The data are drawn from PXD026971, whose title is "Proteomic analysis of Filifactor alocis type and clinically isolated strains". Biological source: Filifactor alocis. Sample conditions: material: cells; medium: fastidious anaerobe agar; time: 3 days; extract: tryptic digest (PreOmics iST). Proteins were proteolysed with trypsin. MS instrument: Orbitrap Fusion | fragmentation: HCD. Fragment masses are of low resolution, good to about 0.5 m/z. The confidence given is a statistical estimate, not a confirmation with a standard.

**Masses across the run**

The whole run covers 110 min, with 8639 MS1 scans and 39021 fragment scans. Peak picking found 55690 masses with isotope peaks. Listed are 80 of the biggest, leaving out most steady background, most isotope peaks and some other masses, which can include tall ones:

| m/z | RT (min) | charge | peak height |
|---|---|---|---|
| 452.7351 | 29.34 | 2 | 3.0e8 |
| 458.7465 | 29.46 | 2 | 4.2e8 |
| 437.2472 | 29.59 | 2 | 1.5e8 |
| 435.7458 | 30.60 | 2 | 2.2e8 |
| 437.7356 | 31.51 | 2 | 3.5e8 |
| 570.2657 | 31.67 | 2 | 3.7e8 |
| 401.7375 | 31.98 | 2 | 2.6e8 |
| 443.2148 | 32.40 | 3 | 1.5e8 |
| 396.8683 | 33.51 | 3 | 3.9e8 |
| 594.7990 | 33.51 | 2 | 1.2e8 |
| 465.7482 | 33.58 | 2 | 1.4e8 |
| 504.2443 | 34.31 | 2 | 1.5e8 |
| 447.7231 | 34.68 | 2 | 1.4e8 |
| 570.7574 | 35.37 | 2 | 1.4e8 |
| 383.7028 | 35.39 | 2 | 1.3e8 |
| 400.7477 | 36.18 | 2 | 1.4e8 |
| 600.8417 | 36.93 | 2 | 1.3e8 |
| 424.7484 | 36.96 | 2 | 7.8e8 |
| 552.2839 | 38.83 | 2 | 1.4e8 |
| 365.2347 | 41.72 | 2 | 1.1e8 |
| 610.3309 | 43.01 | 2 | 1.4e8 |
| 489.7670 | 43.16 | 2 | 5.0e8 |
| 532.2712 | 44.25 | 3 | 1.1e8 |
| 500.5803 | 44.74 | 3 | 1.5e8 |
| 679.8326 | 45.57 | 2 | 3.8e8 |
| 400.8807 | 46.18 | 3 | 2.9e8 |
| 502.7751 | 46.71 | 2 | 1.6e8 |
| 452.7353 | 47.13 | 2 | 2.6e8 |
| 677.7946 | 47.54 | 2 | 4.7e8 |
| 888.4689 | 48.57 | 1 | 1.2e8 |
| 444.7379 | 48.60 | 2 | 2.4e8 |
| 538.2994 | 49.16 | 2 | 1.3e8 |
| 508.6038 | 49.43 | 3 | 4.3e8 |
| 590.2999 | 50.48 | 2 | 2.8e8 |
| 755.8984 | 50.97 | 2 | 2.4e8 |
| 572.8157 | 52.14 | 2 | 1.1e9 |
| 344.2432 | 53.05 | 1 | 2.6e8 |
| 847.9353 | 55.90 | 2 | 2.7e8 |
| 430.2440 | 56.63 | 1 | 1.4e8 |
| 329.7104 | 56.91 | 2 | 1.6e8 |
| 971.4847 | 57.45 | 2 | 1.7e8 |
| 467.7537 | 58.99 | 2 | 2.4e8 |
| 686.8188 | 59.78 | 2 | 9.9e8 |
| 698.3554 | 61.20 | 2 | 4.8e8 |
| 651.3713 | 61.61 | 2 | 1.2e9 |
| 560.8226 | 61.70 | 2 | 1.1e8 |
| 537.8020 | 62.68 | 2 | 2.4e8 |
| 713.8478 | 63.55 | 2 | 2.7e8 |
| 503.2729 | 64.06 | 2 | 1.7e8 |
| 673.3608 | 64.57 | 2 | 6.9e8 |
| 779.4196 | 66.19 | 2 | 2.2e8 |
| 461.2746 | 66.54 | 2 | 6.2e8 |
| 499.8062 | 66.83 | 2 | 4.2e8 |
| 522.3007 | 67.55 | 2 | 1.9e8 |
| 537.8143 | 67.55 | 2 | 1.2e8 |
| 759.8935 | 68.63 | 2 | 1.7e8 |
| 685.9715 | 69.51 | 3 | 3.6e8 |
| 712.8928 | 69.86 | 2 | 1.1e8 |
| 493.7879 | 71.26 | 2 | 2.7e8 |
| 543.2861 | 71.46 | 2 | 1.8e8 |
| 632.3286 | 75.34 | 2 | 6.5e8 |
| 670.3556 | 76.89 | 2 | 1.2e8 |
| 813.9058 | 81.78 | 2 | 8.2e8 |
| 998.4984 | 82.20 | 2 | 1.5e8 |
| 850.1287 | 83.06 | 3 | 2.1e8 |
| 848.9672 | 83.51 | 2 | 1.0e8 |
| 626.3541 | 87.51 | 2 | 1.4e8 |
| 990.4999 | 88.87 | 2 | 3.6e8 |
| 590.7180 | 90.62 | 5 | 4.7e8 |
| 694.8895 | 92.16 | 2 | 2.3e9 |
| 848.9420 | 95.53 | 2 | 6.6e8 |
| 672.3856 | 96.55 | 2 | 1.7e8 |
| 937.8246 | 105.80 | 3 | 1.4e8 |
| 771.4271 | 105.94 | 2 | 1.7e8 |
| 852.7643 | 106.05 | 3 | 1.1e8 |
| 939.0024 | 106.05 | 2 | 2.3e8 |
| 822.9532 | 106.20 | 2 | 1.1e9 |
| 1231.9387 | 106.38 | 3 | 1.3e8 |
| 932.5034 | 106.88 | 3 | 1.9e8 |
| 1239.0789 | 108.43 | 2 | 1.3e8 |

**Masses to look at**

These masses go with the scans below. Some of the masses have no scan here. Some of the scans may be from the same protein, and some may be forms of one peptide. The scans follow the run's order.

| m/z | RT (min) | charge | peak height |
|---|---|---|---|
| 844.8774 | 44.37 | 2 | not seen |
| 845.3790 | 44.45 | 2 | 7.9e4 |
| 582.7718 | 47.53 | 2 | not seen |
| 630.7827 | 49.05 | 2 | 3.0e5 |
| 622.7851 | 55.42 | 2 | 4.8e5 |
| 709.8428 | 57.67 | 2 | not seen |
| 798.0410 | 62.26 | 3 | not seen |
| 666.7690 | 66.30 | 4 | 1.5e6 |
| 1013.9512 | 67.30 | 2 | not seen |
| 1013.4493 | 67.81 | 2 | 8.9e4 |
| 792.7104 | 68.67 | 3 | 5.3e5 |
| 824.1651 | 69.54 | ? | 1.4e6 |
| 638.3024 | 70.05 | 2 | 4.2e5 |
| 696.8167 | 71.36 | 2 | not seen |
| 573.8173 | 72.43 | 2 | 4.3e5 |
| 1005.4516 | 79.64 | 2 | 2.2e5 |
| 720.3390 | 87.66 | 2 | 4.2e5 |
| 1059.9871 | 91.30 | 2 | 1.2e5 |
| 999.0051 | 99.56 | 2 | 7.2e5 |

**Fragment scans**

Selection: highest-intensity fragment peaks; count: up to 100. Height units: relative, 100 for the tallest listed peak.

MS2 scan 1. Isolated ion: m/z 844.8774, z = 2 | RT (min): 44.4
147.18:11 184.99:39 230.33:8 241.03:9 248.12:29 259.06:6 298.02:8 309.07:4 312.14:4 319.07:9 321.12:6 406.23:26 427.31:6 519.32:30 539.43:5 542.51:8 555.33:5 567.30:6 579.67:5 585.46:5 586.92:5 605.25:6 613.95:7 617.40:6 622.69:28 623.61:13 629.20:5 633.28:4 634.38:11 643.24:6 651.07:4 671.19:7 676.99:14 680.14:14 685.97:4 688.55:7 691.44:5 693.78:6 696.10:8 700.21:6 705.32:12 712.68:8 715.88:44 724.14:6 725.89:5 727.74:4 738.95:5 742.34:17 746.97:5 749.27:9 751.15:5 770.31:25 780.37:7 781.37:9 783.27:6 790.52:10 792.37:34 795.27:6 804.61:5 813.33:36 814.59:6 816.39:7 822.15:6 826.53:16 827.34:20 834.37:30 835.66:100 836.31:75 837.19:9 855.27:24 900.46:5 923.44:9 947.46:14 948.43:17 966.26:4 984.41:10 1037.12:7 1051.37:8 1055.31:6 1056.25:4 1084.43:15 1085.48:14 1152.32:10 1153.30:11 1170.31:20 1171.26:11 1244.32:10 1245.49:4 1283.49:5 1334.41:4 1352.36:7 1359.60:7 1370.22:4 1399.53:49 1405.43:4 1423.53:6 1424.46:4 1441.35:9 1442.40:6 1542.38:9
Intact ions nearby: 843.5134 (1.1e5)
First choice: EEADC(cam)HIEADISATK, probability 99%
Source protein: 34 kDa membrane antigen (HMPREF0389_01277, D6GT39)
Assignments: 147.18 is y1 +K | 248.12 is y2 +T | 319.07 is y3 +A | 406.23 is y4 +S | 519.32 is y5 +I | 634.38 is y6 +D | 705.32 is y7 +A | 834.37 is y8 +E | 947.46 is y9 +I | 1084.43 is y10 +H | 622.69 is y11++ +C(cam) | 1359.60 is y12 +D | 715.88 is y13++ +A | 780.37 is y14++ +E | 259.06 is b2 +EE | 605.25 is b5 +ADC(cam) | 742.34 is b6 +H | 855.27 is b7 +I | 984.41 is b8 +E | 1055.31 is b9 +A | 1170.31 is b10 +D | 1283.49 is b11 +I | 816.39 is y8-H2O | 241.03 is b2-H2O | 312.14 is b3-H2O | 724.14 is b6-H2O | 966.26 is b8-H2O | 1152.32 is b10-H2O | 1423.53 is b13-H2O | 827.34 is a7 | 835.66 is p-H2O++ | 1056.25 is b9 iso1 | 1171.26 is b10 iso1 | 1424.46 is b13-H2O iso1

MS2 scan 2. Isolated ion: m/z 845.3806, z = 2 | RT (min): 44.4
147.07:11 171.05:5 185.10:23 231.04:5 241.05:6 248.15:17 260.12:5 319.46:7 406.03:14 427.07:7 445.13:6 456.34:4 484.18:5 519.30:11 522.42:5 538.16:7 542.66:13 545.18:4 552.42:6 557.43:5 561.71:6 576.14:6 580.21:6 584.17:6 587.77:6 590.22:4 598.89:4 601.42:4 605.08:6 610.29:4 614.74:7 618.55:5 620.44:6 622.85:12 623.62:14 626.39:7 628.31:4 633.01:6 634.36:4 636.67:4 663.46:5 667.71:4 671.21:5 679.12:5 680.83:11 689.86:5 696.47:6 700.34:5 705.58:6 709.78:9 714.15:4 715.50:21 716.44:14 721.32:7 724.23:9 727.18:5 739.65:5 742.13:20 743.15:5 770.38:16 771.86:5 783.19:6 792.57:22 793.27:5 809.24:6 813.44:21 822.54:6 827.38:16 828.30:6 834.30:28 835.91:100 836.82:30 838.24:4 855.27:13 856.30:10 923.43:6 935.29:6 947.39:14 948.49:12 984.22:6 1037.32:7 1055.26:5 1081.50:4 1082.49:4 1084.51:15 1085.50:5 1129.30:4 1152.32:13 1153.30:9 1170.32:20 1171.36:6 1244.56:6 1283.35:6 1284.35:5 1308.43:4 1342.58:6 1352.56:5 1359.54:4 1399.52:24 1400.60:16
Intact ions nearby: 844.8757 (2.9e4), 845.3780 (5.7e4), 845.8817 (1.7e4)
First choice: EEADC(cam)HIEADISATK selected as M+1, probability 99%
Source protein: 34 kDa membrane antigen (HMPREF0389_01277, D6GT39)
Assignments: 147.07 is y1 +K | 248.15 is y2 +T | 406.03 is y4 +SA | 519.30 is y5 +I | 634.36 is y6 +D | 834.30 is y8 +EA | 947.39 is y9 +I | 1084.51 is y10 +H | 542.66 is y10++ | 1244.56 is y11 +C(cam) | 622.85 is y11++ | 1359.54 is y12 +D | 445.13 is b4 | 605.08 is b5 +C(cam) | 742.13 is b6 +H | 855.27 is b7 +I | 984.22 is b8 +E | 1055.26 is b9 +A | 1170.32 is b10 +D | 1283.35 is b11 +I | 241.05 is b2-H2O | 427.07 is b4-H2O | 724.23 is b6-H2O | 1037.32 is b9-H2O | 1152.32 is b10-H2O | 714.15 is a6 | 835.91 is p-H2O++ | 743.15 is b6 iso1 | 1085.50 is y10 iso1 | 1153.30 is b10-H2O iso1 | 1171.36 is b10 iso1 | 1284.35 is b11 iso1

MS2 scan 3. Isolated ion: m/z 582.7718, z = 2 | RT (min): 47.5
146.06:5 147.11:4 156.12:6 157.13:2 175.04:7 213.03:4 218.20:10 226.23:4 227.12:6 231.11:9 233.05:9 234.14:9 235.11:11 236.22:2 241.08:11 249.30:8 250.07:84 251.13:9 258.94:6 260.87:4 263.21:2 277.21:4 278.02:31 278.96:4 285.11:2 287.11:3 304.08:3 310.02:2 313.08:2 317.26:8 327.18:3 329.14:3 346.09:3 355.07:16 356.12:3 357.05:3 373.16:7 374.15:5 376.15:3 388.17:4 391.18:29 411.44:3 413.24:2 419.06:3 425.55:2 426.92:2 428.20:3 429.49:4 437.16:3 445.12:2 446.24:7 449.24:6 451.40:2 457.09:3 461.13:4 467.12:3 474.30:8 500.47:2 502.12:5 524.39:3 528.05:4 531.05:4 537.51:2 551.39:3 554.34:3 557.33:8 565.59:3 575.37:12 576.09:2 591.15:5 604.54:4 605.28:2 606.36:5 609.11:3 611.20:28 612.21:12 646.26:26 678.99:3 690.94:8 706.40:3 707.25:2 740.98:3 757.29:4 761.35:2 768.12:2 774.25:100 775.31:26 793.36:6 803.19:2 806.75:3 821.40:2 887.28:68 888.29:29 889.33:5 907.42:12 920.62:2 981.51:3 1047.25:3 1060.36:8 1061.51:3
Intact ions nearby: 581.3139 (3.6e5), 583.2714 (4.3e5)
First choice: NYIYGYSER, probability 99%
Source protein: Uncharacterized protein (HMPREF0389_01034, D6GQQ9)
Assignments: 175.04 is y1 +R | 304.08 is y2 +E | 774.25 is y6 | 887.28 is y7 +I | 278.02 is b2 +NY | 250.07 is a2 | 391.18 is y3 or b3 | 611.20 is y5 or b5 | 775.31 is y6 iso1 | 888.29 is y7 iso1

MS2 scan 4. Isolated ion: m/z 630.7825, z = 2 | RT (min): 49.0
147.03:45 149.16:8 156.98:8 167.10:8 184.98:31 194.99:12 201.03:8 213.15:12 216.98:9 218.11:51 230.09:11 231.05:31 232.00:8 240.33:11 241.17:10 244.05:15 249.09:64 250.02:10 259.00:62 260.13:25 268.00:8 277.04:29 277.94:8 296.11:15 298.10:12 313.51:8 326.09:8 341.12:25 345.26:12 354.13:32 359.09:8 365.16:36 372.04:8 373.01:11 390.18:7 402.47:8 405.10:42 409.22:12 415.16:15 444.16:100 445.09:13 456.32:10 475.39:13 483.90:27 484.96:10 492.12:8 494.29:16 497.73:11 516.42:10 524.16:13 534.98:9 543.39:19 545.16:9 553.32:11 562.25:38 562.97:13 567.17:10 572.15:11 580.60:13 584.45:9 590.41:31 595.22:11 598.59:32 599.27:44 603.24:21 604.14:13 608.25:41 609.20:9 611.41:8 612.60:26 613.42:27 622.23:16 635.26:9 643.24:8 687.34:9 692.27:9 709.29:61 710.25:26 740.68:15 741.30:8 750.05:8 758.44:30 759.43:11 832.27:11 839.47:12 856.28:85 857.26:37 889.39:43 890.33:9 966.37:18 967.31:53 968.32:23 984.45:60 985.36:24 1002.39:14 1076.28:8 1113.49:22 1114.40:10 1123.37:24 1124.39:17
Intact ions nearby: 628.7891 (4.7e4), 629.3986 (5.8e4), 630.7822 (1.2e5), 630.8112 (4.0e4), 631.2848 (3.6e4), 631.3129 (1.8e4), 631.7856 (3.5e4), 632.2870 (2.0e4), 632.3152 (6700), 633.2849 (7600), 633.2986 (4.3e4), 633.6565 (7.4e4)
First choice: M(ox)EQFTNEFAK, probability 99%
Source protein: Uncharacterized protein (HMPREF0389_01034, D6GQQ9)
Assignments: 147.03 is y1 +K | 218.11 is y2 +A | 365.16 is y3 +F | 494.29 is y4 +E | 608.25 is y5 +N | 709.29 is y6 +T | 856.28 is y7 +F | 984.45 is y8 +Q | 1113.49 is y9 +E | 277.04 is b2 +M(ox)E | 405.10 is b3 +Q | 201.03 is y2-NH3 | 692.27 is y6-NH3 | 966.37 is y8-H2O | 259.00 is b2-H2O | 635.26 is b5-H2O | 249.09 is a2 | 524.16 is a4 | 609.20 is y5 iso1 | 710.25 is y6 iso1 | 857.26 is y7 iso1 | 985.36 is y8 iso1

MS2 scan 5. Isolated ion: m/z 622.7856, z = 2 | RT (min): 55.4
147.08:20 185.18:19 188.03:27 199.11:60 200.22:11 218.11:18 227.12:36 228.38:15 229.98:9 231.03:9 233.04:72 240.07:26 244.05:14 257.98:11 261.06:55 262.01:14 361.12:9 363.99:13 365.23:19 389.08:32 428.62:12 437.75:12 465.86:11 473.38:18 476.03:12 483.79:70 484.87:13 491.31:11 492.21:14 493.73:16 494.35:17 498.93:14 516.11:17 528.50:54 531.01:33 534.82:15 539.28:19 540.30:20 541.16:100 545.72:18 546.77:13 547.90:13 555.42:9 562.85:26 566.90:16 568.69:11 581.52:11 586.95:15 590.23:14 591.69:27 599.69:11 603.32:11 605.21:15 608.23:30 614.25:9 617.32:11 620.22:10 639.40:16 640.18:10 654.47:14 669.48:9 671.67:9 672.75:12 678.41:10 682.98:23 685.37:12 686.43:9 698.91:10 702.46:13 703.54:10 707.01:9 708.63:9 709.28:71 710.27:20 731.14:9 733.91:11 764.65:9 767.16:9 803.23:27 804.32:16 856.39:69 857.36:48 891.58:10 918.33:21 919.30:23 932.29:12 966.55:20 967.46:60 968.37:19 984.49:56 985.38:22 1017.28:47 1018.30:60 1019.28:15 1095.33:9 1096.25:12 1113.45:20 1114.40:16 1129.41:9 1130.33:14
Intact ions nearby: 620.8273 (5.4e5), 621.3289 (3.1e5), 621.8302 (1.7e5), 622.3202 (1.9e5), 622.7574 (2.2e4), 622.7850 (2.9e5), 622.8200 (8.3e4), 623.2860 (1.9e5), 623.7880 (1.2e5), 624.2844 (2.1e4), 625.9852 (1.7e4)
Compared with scan 4, this peptide measures about 15.99 Da lighter. The peaks in common include that scan's y2, y3, y4, y5, y6, y7, y8 and y9. Moved by the same mass: that scan's b2 to 261.06, b3 to 389.08.
First choice: MEQFTNEFAK, probability 99%
Source protein: Uncharacterized protein (HMPREF0389_01034, D6GQQ9)
Assignments: 147.08 is y1 +K | 218.11 is y2 +A | 365.23 is y3 +F | 494.35 is y4 +E | 608.23 is y5 +N | 709.28 is y6 +T | 856.39 is y7 +F | 428.62 is y7++ | 984.49 is y8 +Q | 1113.45 is y9 +E | 261.06 is b2 +ME | 389.08 is b3 +Q | 590.23 is y5-H2O | 620.22 is b5-NH3 | 233.04 is a2 | 361.12 is a3 | 710.27 is y6 iso1 | 857.36 is y7 iso1 | 985.38 is y8 iso1 | 1114.40 is y9 iso1

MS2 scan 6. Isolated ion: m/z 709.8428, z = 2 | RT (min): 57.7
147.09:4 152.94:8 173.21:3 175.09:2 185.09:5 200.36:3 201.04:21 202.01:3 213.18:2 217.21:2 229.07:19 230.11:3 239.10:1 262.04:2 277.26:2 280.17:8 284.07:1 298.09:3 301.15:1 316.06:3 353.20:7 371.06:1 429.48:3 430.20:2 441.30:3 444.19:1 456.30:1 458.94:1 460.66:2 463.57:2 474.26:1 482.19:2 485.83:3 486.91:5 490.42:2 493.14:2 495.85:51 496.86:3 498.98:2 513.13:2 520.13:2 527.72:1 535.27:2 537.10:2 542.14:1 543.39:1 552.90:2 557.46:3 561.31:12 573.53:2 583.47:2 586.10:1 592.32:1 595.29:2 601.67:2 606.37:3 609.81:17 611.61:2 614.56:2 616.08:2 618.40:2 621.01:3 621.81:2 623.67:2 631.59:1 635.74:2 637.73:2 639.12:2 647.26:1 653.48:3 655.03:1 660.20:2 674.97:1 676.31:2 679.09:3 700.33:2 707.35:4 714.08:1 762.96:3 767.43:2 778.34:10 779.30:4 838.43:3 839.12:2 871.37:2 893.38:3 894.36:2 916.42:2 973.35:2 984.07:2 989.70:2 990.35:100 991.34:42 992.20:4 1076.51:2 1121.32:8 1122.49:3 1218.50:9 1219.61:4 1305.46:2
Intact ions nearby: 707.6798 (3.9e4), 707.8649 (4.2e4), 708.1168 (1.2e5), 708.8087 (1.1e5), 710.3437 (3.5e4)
First choice: ISPMPDATAC(cam)ISR, probability 99%
Source protein: Uncharacterized protein (HMPREF0389_01034, D6GQQ9)
Assignments: 175.09 is y1 +R | 262.04 is y2 +S | 535.27 is y4 +C(cam)I | 606.37 is y5 +A | 707.35 is y6 +T | 778.34 is y7 +A | 893.38 is y8 +D | 990.35 is y9 +P | 495.85 is y9++ | 1121.32 is y10 +M | 561.31 is y10++ | 1218.50 is y11 +P | 609.81 is y11++ | 1305.46 is y12 +S | 653.48 is y12++ | 201.04 is b2 +IS | 298.09 is b3 +P | 280.17 is b3-H2O | 173.21 is a2 | 779.30 is y7 iso1 | 894.36 is y8 iso1 | 991.34 is y9 iso1 | 1122.49 is y10 iso1 | 1219.61 is y11 iso1

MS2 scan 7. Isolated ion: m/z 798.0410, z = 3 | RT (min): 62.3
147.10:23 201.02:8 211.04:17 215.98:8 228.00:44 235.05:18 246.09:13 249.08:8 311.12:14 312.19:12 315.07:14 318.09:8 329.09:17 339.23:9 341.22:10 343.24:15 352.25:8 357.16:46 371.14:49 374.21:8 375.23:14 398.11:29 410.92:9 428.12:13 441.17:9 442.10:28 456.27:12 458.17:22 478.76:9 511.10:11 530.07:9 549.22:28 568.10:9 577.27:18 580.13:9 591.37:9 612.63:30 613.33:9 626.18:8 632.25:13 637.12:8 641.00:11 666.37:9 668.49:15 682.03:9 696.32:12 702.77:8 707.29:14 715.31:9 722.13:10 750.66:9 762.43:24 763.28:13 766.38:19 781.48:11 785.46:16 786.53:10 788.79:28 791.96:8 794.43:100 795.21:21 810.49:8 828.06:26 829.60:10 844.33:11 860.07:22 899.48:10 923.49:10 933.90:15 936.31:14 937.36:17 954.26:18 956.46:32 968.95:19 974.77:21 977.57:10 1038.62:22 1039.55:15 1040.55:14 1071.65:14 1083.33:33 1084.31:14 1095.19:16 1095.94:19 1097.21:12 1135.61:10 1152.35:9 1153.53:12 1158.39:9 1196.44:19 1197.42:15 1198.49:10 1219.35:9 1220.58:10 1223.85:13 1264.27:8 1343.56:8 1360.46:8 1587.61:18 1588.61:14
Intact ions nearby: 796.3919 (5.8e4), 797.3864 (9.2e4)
First choice: VQEVAFMPM(ox)NASDGPHYGANIK, probability 95% / VQEVAFM(ox)PMNASDGPHYGANIK, probability 5%
Same sequence; the site is what is uncertain.
Source protein: 34 kDa membrane antigen (HMPREF0389_01277, D6GT39)
Assignments, assuming the first: 147.10 is y1 +K | 374.21 is y3 +NI | 899.48 is y8 | 956.46 is y9 +G | 478.76 is y9++ | 1071.65 is y10 +D | 1158.39 is y11 +S | 580.13 is y11++ | 1343.56 is y13 +NA | 1587.61 is y15 +PM(ox) | 794.43 is y15++ | 860.07 is y16++ +M | 968.95 is y18++ +AF | 1083.33 is y20++ +EV | 228.00 is b2 +VQ | 357.16 is b3 +E | 456.27 is b4 +V | 974.77 is b18++ | 211.04 is b2-NH3 | 339.23 is b3-H2O | 329.09 is a3 | 785.46 is y7-NH3 or y15-H2O++ | 791.96 is p-H2O+++ | 1588.61 is y15 iso1

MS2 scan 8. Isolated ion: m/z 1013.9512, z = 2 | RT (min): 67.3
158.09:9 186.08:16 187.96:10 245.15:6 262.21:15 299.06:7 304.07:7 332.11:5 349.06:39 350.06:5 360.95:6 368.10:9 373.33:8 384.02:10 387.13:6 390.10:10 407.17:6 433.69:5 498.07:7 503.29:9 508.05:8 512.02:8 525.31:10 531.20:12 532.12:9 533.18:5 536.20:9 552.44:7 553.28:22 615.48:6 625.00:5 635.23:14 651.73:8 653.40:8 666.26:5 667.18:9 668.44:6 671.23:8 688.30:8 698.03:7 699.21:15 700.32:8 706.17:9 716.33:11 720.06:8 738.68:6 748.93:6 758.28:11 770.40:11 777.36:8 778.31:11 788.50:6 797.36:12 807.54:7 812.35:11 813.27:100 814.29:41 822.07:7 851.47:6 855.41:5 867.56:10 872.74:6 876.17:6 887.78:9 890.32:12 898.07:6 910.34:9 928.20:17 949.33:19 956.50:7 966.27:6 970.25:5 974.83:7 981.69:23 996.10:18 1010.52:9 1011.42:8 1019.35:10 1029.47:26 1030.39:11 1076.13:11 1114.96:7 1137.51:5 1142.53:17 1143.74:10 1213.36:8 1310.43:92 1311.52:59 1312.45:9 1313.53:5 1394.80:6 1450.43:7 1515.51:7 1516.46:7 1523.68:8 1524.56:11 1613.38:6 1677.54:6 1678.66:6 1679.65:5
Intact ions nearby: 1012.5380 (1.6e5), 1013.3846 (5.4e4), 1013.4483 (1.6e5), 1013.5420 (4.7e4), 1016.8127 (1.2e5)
First choice: NAYYGM(ox)PALTDPYYQDK selected as M+1, probability 99%
Source protein: Uncharacterized protein (HMPREF0389_01034, D6GQQ9)
Assignments: 262.21 is y2 +DK | 390.10 is y3 +Q | 553.28 is y4 +Y | 928.20 is y7 +DPY | 1029.47 is y8 +T | 1142.53 is y9 +L | 956.50 is y16++ | 186.08 is b2 +NA | 349.06 is b3 +Y | 512.02 is b4 +Y | 245.15 is y2-NH3 | 536.20 is y4-NH3 | 910.34 is y7-H2O | 332.11 is b3-NH3 | 158.09 is a2 | 688.30 is a6 | 699.21 is b6-NH3 or y5-NH3 | 716.33 is y5 or b6 | 813.27 is y6 or b7 | 1213.36 is b11 or y10 | 1310.43 is y11 or b12 | 350.06 is b3 iso1 | 1030.39 is y8 iso1

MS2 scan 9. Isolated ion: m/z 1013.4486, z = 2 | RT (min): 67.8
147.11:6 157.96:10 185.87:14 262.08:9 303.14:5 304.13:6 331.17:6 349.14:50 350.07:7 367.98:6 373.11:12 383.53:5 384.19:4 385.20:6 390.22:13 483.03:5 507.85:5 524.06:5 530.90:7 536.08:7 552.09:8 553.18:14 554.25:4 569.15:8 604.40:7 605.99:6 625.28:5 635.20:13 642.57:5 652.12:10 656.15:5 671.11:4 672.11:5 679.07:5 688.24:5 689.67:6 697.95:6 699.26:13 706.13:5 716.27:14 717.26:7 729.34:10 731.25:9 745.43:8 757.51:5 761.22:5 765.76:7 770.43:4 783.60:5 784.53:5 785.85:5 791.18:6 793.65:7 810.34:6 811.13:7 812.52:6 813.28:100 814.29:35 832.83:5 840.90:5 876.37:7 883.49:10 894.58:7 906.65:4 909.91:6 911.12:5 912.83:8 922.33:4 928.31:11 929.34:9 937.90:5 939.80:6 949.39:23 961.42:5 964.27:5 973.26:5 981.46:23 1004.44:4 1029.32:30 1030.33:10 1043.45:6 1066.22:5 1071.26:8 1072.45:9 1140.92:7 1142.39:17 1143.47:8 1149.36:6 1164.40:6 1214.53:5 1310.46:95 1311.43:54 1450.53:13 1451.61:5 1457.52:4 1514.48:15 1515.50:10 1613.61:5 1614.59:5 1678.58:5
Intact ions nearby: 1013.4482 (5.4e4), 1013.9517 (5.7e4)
First choice: NAYYGM(ox)PALTDPYYQDK, probability 99%
Source protein: Uncharacterized protein (HMPREF0389_01034, D6GQQ9)
Assignments: 147.11 is y1 +K | 262.08 is y2 +D | 390.22 is y3 +Q | 553.18 is y4 +Y | 928.31 is y7 +DPY | 1029.32 is y8 +T | 1142.39 is y9 +L | 1457.52 is y12 +M(ox)PA | 729.34 is y12++ | 1514.48 is y13 +G | 185.87 is b2 +NA | 349.14 is b3 +Y | 569.15 is b5 +YG | 373.11 is y3-NH3 | 536.08 is y4-NH3 | 331.17 is b3-H2O | 552.09 is b5-NH3 | 157.96 is a2 | 688.24 is a6 | 699.26 is b6-NH3 or y5-NH3 | 716.27 is y5 or b6 | 813.28 is y6 or b7 | 1310.46 is y11 or b12 | 1004.44 is p-H2O++ | 350.07 is b3 iso1 | 554.25 is y4 iso1 | 1030.33 is y8 iso1 | 1143.47 is y9 iso1 | 1515.50 is y13 iso1

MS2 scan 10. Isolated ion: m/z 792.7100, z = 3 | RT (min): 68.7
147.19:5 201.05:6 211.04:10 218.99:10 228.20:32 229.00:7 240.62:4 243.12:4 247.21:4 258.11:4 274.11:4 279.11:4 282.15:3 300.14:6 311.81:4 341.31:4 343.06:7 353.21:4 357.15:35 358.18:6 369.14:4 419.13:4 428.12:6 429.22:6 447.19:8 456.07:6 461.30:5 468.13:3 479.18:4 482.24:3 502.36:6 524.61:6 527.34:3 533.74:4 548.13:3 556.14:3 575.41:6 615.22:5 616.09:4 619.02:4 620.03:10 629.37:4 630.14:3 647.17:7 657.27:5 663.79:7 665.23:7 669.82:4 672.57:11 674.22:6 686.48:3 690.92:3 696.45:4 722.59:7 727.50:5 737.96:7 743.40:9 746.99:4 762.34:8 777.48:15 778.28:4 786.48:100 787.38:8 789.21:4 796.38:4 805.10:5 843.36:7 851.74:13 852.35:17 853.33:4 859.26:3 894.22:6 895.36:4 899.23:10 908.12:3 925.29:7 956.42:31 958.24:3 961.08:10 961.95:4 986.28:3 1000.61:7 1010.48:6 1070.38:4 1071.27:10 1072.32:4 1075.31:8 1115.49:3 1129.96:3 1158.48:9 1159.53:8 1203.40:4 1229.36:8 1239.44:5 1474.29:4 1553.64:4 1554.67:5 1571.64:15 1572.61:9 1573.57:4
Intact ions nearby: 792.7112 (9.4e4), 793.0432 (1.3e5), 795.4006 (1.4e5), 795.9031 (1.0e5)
Relative to scan 7, this peptide measures about 15.99 Da lighter. The peaks in common include scan 7's b2, b3, b4, y8, y9, y10 and y11. Shifted by that mass, divided by the ion's charge: scan 7's y15 to 1571.64, y15++ to 786.48, y16++ to 852.35, y18++ to 961.08, y20++ to 1075.31.
First choice: VQEVAFMPMNASDGPHYGANIK, probability 99%
Source protein: 34 kDa membrane antigen (HMPREF0389_01277, D6GT39)
Assignments: 502.36 is y5 | 665.23 is y6 +Y | 899.23 is y8 +PH | 956.42 is y9 +G | 1071.27 is y10 +D | 1158.48 is y11 +S | 1229.36 is y12 +A | 615.22 is y12++ | 672.57 is y13++ +N | 737.96 is y14++ +M | 1571.64 is y15 +P | 786.48 is y15++ | 852.35 is y16++ +M | 961.08 is y18++ +AF | 1010.48 is y19++ +V | 1075.31 is y20++ +E | 228.20 is b2 +VQ | 357.15 is b3 +E | 456.07 is b4 +V | 527.34 is b5 +A | 1115.49 is b21++ | 211.04 is b2-NH3 | 657.27 is b6-NH3 | 358.18 is b3 iso1 | 1072.32 is y10 iso1 | 1159.53 is y11 iso1 | 1572.61 is y15 iso1

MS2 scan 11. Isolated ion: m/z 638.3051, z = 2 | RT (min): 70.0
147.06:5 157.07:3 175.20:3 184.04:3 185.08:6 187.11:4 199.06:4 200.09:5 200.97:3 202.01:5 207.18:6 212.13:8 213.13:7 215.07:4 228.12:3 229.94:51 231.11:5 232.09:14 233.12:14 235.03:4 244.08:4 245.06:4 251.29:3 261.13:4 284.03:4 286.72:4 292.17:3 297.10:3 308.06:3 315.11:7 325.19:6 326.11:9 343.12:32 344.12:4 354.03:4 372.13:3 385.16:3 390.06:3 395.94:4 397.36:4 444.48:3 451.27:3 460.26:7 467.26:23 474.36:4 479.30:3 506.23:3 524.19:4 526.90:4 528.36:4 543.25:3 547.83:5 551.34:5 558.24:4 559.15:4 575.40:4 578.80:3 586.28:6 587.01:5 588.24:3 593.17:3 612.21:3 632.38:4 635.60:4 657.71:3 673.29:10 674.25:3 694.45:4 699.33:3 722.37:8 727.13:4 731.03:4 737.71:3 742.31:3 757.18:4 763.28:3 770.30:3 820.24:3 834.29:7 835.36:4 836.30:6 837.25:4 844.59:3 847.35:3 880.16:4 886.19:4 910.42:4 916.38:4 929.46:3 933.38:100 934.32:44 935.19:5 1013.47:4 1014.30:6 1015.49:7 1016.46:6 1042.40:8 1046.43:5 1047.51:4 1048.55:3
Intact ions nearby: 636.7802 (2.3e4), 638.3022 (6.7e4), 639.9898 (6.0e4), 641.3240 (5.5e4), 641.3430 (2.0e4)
First choice: NDIPNFDLDGR, probability 99%
Source protein: Uncharacterized protein (HMPREF0389_01034, D6GQQ9)
Assignments: 232.09 is y2 +GR | 460.26 is y4 +LD | 722.37 is y6 +FD | 836.30 is y7 +N | 933.38 is y8 +P | 467.26 is y8++ | 1046.43 is y9 +I | 229.94 is b2 +ND | 343.12 is b3 +I | 929.46 is b8 | 157.07 is y1-H2O | 215.07 is y2-NH3 | 558.24 is y5-NH3 | 916.38 is y8-NH3 | 325.19 is b3-H2O | 326.11 is b3-NH3 | 202.01 is a2 | 315.11 is a3 | 673.29 is a6 | 837.25 is y7 iso1 | 934.32 is y8 iso1 | 1047.51 is y9 iso1

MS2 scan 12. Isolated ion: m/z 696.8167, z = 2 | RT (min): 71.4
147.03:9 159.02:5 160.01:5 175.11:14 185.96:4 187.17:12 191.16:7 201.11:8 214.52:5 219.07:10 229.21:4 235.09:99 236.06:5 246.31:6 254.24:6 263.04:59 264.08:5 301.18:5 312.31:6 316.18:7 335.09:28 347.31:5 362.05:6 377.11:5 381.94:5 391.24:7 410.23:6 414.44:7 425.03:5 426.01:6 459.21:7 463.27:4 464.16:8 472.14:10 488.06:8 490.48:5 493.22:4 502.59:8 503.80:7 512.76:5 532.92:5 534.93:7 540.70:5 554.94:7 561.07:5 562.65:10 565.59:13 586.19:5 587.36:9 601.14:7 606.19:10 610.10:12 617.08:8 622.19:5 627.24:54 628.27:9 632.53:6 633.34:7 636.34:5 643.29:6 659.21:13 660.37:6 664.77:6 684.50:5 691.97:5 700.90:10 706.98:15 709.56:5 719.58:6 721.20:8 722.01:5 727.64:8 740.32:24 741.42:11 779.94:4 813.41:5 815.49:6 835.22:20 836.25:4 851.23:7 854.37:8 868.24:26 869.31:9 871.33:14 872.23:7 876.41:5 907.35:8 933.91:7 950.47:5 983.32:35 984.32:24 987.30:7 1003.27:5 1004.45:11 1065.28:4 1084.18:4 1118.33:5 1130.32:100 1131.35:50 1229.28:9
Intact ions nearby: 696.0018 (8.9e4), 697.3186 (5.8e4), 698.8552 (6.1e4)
First choice: YVFDQIYEC(cam)R, probability 99%
Source protein: Uncharacterized protein (HMPREF0389_01034, D6GQQ9)
Assignments: 175.11 is y1 +R | 335.09 is y2 +C(cam) | 464.16 is y3 +E | 627.24 is y4 +Y | 740.32 is y5 +I | 868.24 is y6 +Q | 983.32 is y7 +D | 1130.32 is y8 +F | 565.59 is y8++ | 263.04 is b2 +YV | 410.23 is b3 +F | 610.10 is y4-NH3 | 606.19 is y9-H2O++ | 235.09 is a2 | 628.27 is y4 iso1 | 741.42 is y5 iso1 | 869.31 is y6 iso1 | 984.32 is y7 iso1 | 1131.35 is y8 iso1

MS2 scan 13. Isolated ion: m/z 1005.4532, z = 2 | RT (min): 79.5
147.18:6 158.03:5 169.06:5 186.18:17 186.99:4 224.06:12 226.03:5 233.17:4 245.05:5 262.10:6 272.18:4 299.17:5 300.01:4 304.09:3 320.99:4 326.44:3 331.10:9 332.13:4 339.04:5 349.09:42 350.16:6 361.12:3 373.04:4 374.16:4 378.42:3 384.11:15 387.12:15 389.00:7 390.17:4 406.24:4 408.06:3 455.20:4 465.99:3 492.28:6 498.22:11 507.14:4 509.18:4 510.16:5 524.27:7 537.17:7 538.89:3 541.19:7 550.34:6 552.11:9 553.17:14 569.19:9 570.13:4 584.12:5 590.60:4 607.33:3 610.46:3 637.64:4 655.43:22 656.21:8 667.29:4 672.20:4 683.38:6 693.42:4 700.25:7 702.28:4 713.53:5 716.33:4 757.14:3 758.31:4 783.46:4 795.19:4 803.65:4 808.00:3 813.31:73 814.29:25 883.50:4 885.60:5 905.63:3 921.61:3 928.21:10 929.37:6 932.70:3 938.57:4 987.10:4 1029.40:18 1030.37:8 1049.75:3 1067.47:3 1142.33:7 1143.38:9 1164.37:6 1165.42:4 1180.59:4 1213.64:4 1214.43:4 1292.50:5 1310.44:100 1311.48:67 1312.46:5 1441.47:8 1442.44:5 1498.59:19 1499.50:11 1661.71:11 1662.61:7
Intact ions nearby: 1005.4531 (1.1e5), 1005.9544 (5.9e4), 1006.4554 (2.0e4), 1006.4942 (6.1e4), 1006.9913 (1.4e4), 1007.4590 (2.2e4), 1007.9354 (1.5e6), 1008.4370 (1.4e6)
Relative to scan 9, the neutral mass is about 15.99 Da lighter. Shared peaks include scan 9's b3, b5, y1, y2, y3, y4, y7 and y8. Moved by the same mass: scan 9's y12 to 1441.47, y13 to 1498.59.
First choice: NAYYGMPALTDPYYQDK, probability 99%
Source protein: Uncharacterized protein (HMPREF0389_01034, D6GQQ9)
Assignments: 147.18 is y1 +K | 262.10 is y2 +D | 390.17 is y3 +Q | 553.17 is y4 +Y | 716.33 is y5 +Y | 813.31 is y6 +P | 928.21 is y7 +D | 1029.40 is y8 +T | 1213.64 is y10 +AL | 607.33 is y10++ | 1310.44 is y11 +P | 1441.47 is y12 +M | 1498.59 is y13 +G | 1661.71 is y14 +Y | 186.18 is b2 +NA | 349.09 is b3 +Y | 569.19 is b5 +YG | 700.25 is b6 +M | 245.05 is y2-NH3 | 373.04 is y3-NH3 | 1292.50 is y11-H2O | 169.06 is b2-NH3 | 331.10 is b3-H2O | 552.11 is b5-NH3 | 158.03 is a2 | 541.19 is a5 | 672.20 is a6 | 350.16 is b3 iso1 | 570.13 is b5 iso1 | 814.29 is y6 iso1 | 929.37 is y7 iso1 | 1030.37 is y8 iso1 | 1311.48 is y11 iso1 | 1442.44 is y12 iso1 | 1499.50 is y13 iso1 | 1662.61 is y14 iso1

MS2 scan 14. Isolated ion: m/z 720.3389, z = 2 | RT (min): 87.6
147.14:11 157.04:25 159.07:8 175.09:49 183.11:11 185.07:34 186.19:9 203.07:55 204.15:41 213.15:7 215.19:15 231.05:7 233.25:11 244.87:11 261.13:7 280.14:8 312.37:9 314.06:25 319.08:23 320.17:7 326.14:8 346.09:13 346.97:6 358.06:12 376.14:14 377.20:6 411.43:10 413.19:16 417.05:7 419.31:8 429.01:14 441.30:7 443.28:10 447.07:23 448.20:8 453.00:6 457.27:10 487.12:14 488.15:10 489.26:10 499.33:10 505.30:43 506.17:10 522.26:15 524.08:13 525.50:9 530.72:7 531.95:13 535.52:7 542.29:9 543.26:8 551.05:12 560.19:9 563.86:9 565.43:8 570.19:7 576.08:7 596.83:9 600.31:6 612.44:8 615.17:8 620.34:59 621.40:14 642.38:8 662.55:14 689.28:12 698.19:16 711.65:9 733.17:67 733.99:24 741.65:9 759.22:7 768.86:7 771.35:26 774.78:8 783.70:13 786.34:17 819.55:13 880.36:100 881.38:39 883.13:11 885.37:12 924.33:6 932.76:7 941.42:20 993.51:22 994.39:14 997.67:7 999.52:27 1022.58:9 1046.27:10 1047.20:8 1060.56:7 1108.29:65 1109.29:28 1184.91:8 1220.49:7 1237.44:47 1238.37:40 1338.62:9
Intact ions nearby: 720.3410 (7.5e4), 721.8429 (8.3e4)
First choice: TTEDLFLDWDGK, probability 99%
Source protein: Uncharacterized protein (HMPREF0389_01034, D6GQQ9)
Assignments: 147.14 is y1 +K | 319.08 is y3 +DG | 505.30 is y4 +W | 620.34 is y5 +D | 733.17 is y6 +L | 880.36 is y7 +F | 993.51 is y8 +L | 1108.29 is y9 +D | 1237.44 is y10 +E | 1338.62 is y11 +T | 203.07 is b2 +TT | 447.07 is b4 +ED | 560.19 is b5 +L | 487.12 is y4-H2O | 1220.49 is y10-NH3 | 185.07 is b2-H2O | 314.06 is b3-H2O | 429.01 is b4-H2O | 542.29 is b5-H2O | 689.28 is b6-H2O | 175.09 is a2 | 419.31 is a4 | 159.07 is W immonium | 448.20 is b4 iso1 | 506.17 is y4 iso1 | 621.40 is y5 iso1 | 733.99 is y6 iso1 | 881.38 is y7 iso1 | 994.39 is y8 iso1 | 1109.29 is y9 iso1 | 1238.37 is y10 iso1

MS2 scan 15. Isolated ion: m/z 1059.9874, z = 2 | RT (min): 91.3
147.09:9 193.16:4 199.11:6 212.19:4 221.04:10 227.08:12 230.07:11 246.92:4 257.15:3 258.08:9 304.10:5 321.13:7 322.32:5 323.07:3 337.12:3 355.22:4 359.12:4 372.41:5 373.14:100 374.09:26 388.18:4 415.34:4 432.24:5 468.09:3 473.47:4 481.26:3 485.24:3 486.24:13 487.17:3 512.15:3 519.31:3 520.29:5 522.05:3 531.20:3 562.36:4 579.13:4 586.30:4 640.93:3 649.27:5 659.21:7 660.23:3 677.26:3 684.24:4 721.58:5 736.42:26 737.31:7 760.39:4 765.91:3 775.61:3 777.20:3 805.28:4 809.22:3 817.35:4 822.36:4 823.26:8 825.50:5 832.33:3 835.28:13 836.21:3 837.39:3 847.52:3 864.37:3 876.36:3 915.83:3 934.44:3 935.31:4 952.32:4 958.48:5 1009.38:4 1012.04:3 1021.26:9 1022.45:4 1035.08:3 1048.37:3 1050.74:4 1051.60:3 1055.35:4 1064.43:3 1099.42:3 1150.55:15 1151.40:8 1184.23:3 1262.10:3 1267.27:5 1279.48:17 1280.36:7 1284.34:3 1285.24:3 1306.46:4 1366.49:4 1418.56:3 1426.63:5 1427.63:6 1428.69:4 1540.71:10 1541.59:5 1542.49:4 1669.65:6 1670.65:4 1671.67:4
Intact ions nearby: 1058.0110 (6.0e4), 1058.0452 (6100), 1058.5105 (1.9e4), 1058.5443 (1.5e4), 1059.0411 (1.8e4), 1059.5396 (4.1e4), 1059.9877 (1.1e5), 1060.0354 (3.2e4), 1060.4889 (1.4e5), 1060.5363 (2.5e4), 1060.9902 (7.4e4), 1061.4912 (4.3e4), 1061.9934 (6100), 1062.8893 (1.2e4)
First choice: GYTQENFEEWVSYIPEK, probability 99%
Source protein: Uncharacterized protein (HMPREF0389_01034, D6GQQ9)
Assignments: 147.09 is y1 +K | 373.14 is y3 +PE | 486.24 is y4 +I | 649.27 is y5 +Y | 736.42 is y6 +S | 1150.55 is y9 +EWV | 1279.48 is y10 +E | 1426.63 is y11 +F | 1540.71 is y12 +N | 1669.65 is y13 +E | 221.04 is b2 +GY | 579.13 is b5 +TQE | 258.08 is y2-H2O | 355.22 is y3-H2O | 817.35 is y7-H2O | 304.10 is b3-H2O | 432.24 is b4-H2O | 822.36 is b7-H2O | 823.26 is b7-NH3 | 952.32 is b8-NH3 | 1366.49 is b11-NH3 | 835.28 is y7 or y13++ | 374.09 is y3 iso1 | 487.17 is y4 iso1 | 737.31 is y6 iso1 | 1151.40 is y9 iso1 | 1280.36 is y10 iso1 | 1541.59 is y12 iso1 | 1670.65 is y13 iso1

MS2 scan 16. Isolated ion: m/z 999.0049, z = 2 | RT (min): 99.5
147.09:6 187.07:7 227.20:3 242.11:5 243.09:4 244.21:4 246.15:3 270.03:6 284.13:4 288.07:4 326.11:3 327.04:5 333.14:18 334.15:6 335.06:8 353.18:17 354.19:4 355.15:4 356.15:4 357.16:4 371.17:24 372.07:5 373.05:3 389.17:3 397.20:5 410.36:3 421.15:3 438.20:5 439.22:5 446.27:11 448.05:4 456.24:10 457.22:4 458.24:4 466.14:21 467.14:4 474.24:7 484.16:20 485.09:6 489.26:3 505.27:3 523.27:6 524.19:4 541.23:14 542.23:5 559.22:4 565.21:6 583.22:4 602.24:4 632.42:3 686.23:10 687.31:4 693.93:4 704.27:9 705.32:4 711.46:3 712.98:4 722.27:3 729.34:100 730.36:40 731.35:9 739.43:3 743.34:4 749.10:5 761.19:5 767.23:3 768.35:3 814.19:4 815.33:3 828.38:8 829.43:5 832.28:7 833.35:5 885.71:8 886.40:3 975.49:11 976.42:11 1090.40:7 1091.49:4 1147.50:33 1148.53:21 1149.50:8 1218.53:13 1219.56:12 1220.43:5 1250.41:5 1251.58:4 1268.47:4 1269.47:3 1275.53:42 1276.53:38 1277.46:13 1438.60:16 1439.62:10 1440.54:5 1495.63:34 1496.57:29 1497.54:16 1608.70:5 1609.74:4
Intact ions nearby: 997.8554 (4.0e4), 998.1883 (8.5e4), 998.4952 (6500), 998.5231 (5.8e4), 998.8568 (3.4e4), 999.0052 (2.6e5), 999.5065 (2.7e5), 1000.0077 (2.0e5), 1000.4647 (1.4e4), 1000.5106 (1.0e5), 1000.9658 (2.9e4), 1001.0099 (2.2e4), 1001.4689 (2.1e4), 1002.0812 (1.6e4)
First choice: EGTTLGYGAGDFVPWLSVK, probability 99%
Source protein: 34 kDa membrane antigen (HMPREF0389_01277, D6GT39)
Assignments: 147.09 is y1 +K | 246.15 is y2 +V | 333.14 is y3 +S | 446.27 is y4 +L | 632.42 is y5 +W | 729.34 is y6 +P | 828.38 is y7 +V | 975.49 is y8 +F | 1090.40 is y9 +D | 1147.50 is y10 +G | 1218.53 is y11 +A | 1275.53 is y12 +G | 1438.60 is y13 +Y | 1495.63 is y14 +G | 1608.70 is y15 +L | 187.07 is b2 +EG | 288.07 is b3 +T | 389.17 is b4 +T | 559.22 is b6 +LG | 722.27 is b7 +Y | 1268.47 is b13 | 270.03 is b3-H2O | 371.17 is b4-H2O | 484.16 is b5-H2O | 541.23 is b6-H2O | 704.27 is b7-H2O | 761.19 is b8-H2O | 832.28 is b9-H2O | 1250.41 is b13-H2O | 474.24 is a5 | 542.23 is b6-H2O iso1 | 705.32 is b7-H2O iso1 | 730.36 is y6 iso1 | 829.43 is y7 iso1 | 1091.49 is y9 iso1 | 1148.53 is y10 iso1 | 1219.56 is y11 iso1 | 1251.58 is b13-H2O iso1 | 1269.47 is b13 iso1 | 1276.53 is y12 iso1 | 1439.62 is y13 iso1 | 1496.57 is y14 iso1 | 1609.74 is y15 iso1

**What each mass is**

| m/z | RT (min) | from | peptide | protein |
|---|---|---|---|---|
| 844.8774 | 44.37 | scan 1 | EEADC(cam)HIEADISATK | 34 kDa membrane antigen (D6GT39) |
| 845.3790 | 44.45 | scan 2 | EEADC(cam)HIEADISATK selected as M+1 | 34 kDa membrane antigen (D6GT39) |
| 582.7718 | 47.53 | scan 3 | NYIYGYSER | Uncharacterized protein (D6GQQ9) |
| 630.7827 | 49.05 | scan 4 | M(ox)EQFTNEFAK | Uncharacterized protein (D6GQQ9) |
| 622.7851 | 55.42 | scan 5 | MEQFTNEFAK | Uncharacterized protein (D6GQQ9) |
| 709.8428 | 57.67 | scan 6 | ISPMPDATAC(cam)ISR | Uncharacterized protein (D6GQQ9) |
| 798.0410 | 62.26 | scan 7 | VQEVAFMPM(ox)NASDGPHYGANIK (site uncertain) | 34 kDa membrane antigen (D6GT39) |
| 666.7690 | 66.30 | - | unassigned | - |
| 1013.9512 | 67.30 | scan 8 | NAYYGM(ox)PALTDPYYQDK selected as M+1 | Uncharacterized protein (D6GQQ9) |
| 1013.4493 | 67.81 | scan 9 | NAYYGM(ox)PALTDPYYQDK | Uncharacterized protein (D6GQQ9) |
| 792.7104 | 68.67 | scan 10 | VQEVAFMPMNASDGPHYGANIK | 34 kDa membrane antigen (D6GT39) |
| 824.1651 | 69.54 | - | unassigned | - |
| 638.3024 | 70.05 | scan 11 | NDIPNFDLDGR | Uncharacterized protein (D6GQQ9) |
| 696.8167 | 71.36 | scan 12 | YVFDQIYEC(cam)R | Uncharacterized protein (D6GQQ9) |
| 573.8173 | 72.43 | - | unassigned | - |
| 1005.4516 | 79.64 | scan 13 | NAYYGMPALTDPYYQDK | Uncharacterized protein (D6GQQ9) |
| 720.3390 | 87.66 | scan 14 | TTEDLFLDWDGK | Uncharacterized protein (D6GQQ9) |
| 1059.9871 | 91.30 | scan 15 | GYTQENFEEWVSYIPEK | Uncharacterized protein (D6GQQ9) |
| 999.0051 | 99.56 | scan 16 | EGTTLGYGAGDFVPWLSVK | 34 kDa membrane antigen (D6GT39) |

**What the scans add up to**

- Scans 1, 2, 7, 10 and 16: 3 peptides of 34 kDa membrane antigen (HMPREF0389_01277, D6GT39). These scans cover residues 94-127 and 138-159 of its 213 residues.
- Scans 3, 4, 5, 6, 8, 9, 11, 12, 13, 14 and 15: 8 peptides of Uncharacterized protein (HMPREF0389_01034, D6GQQ9). These scans cover residues 2-28, 93-109, 112-124, 169-189, 207-216 and 249-259 of its 285 residues.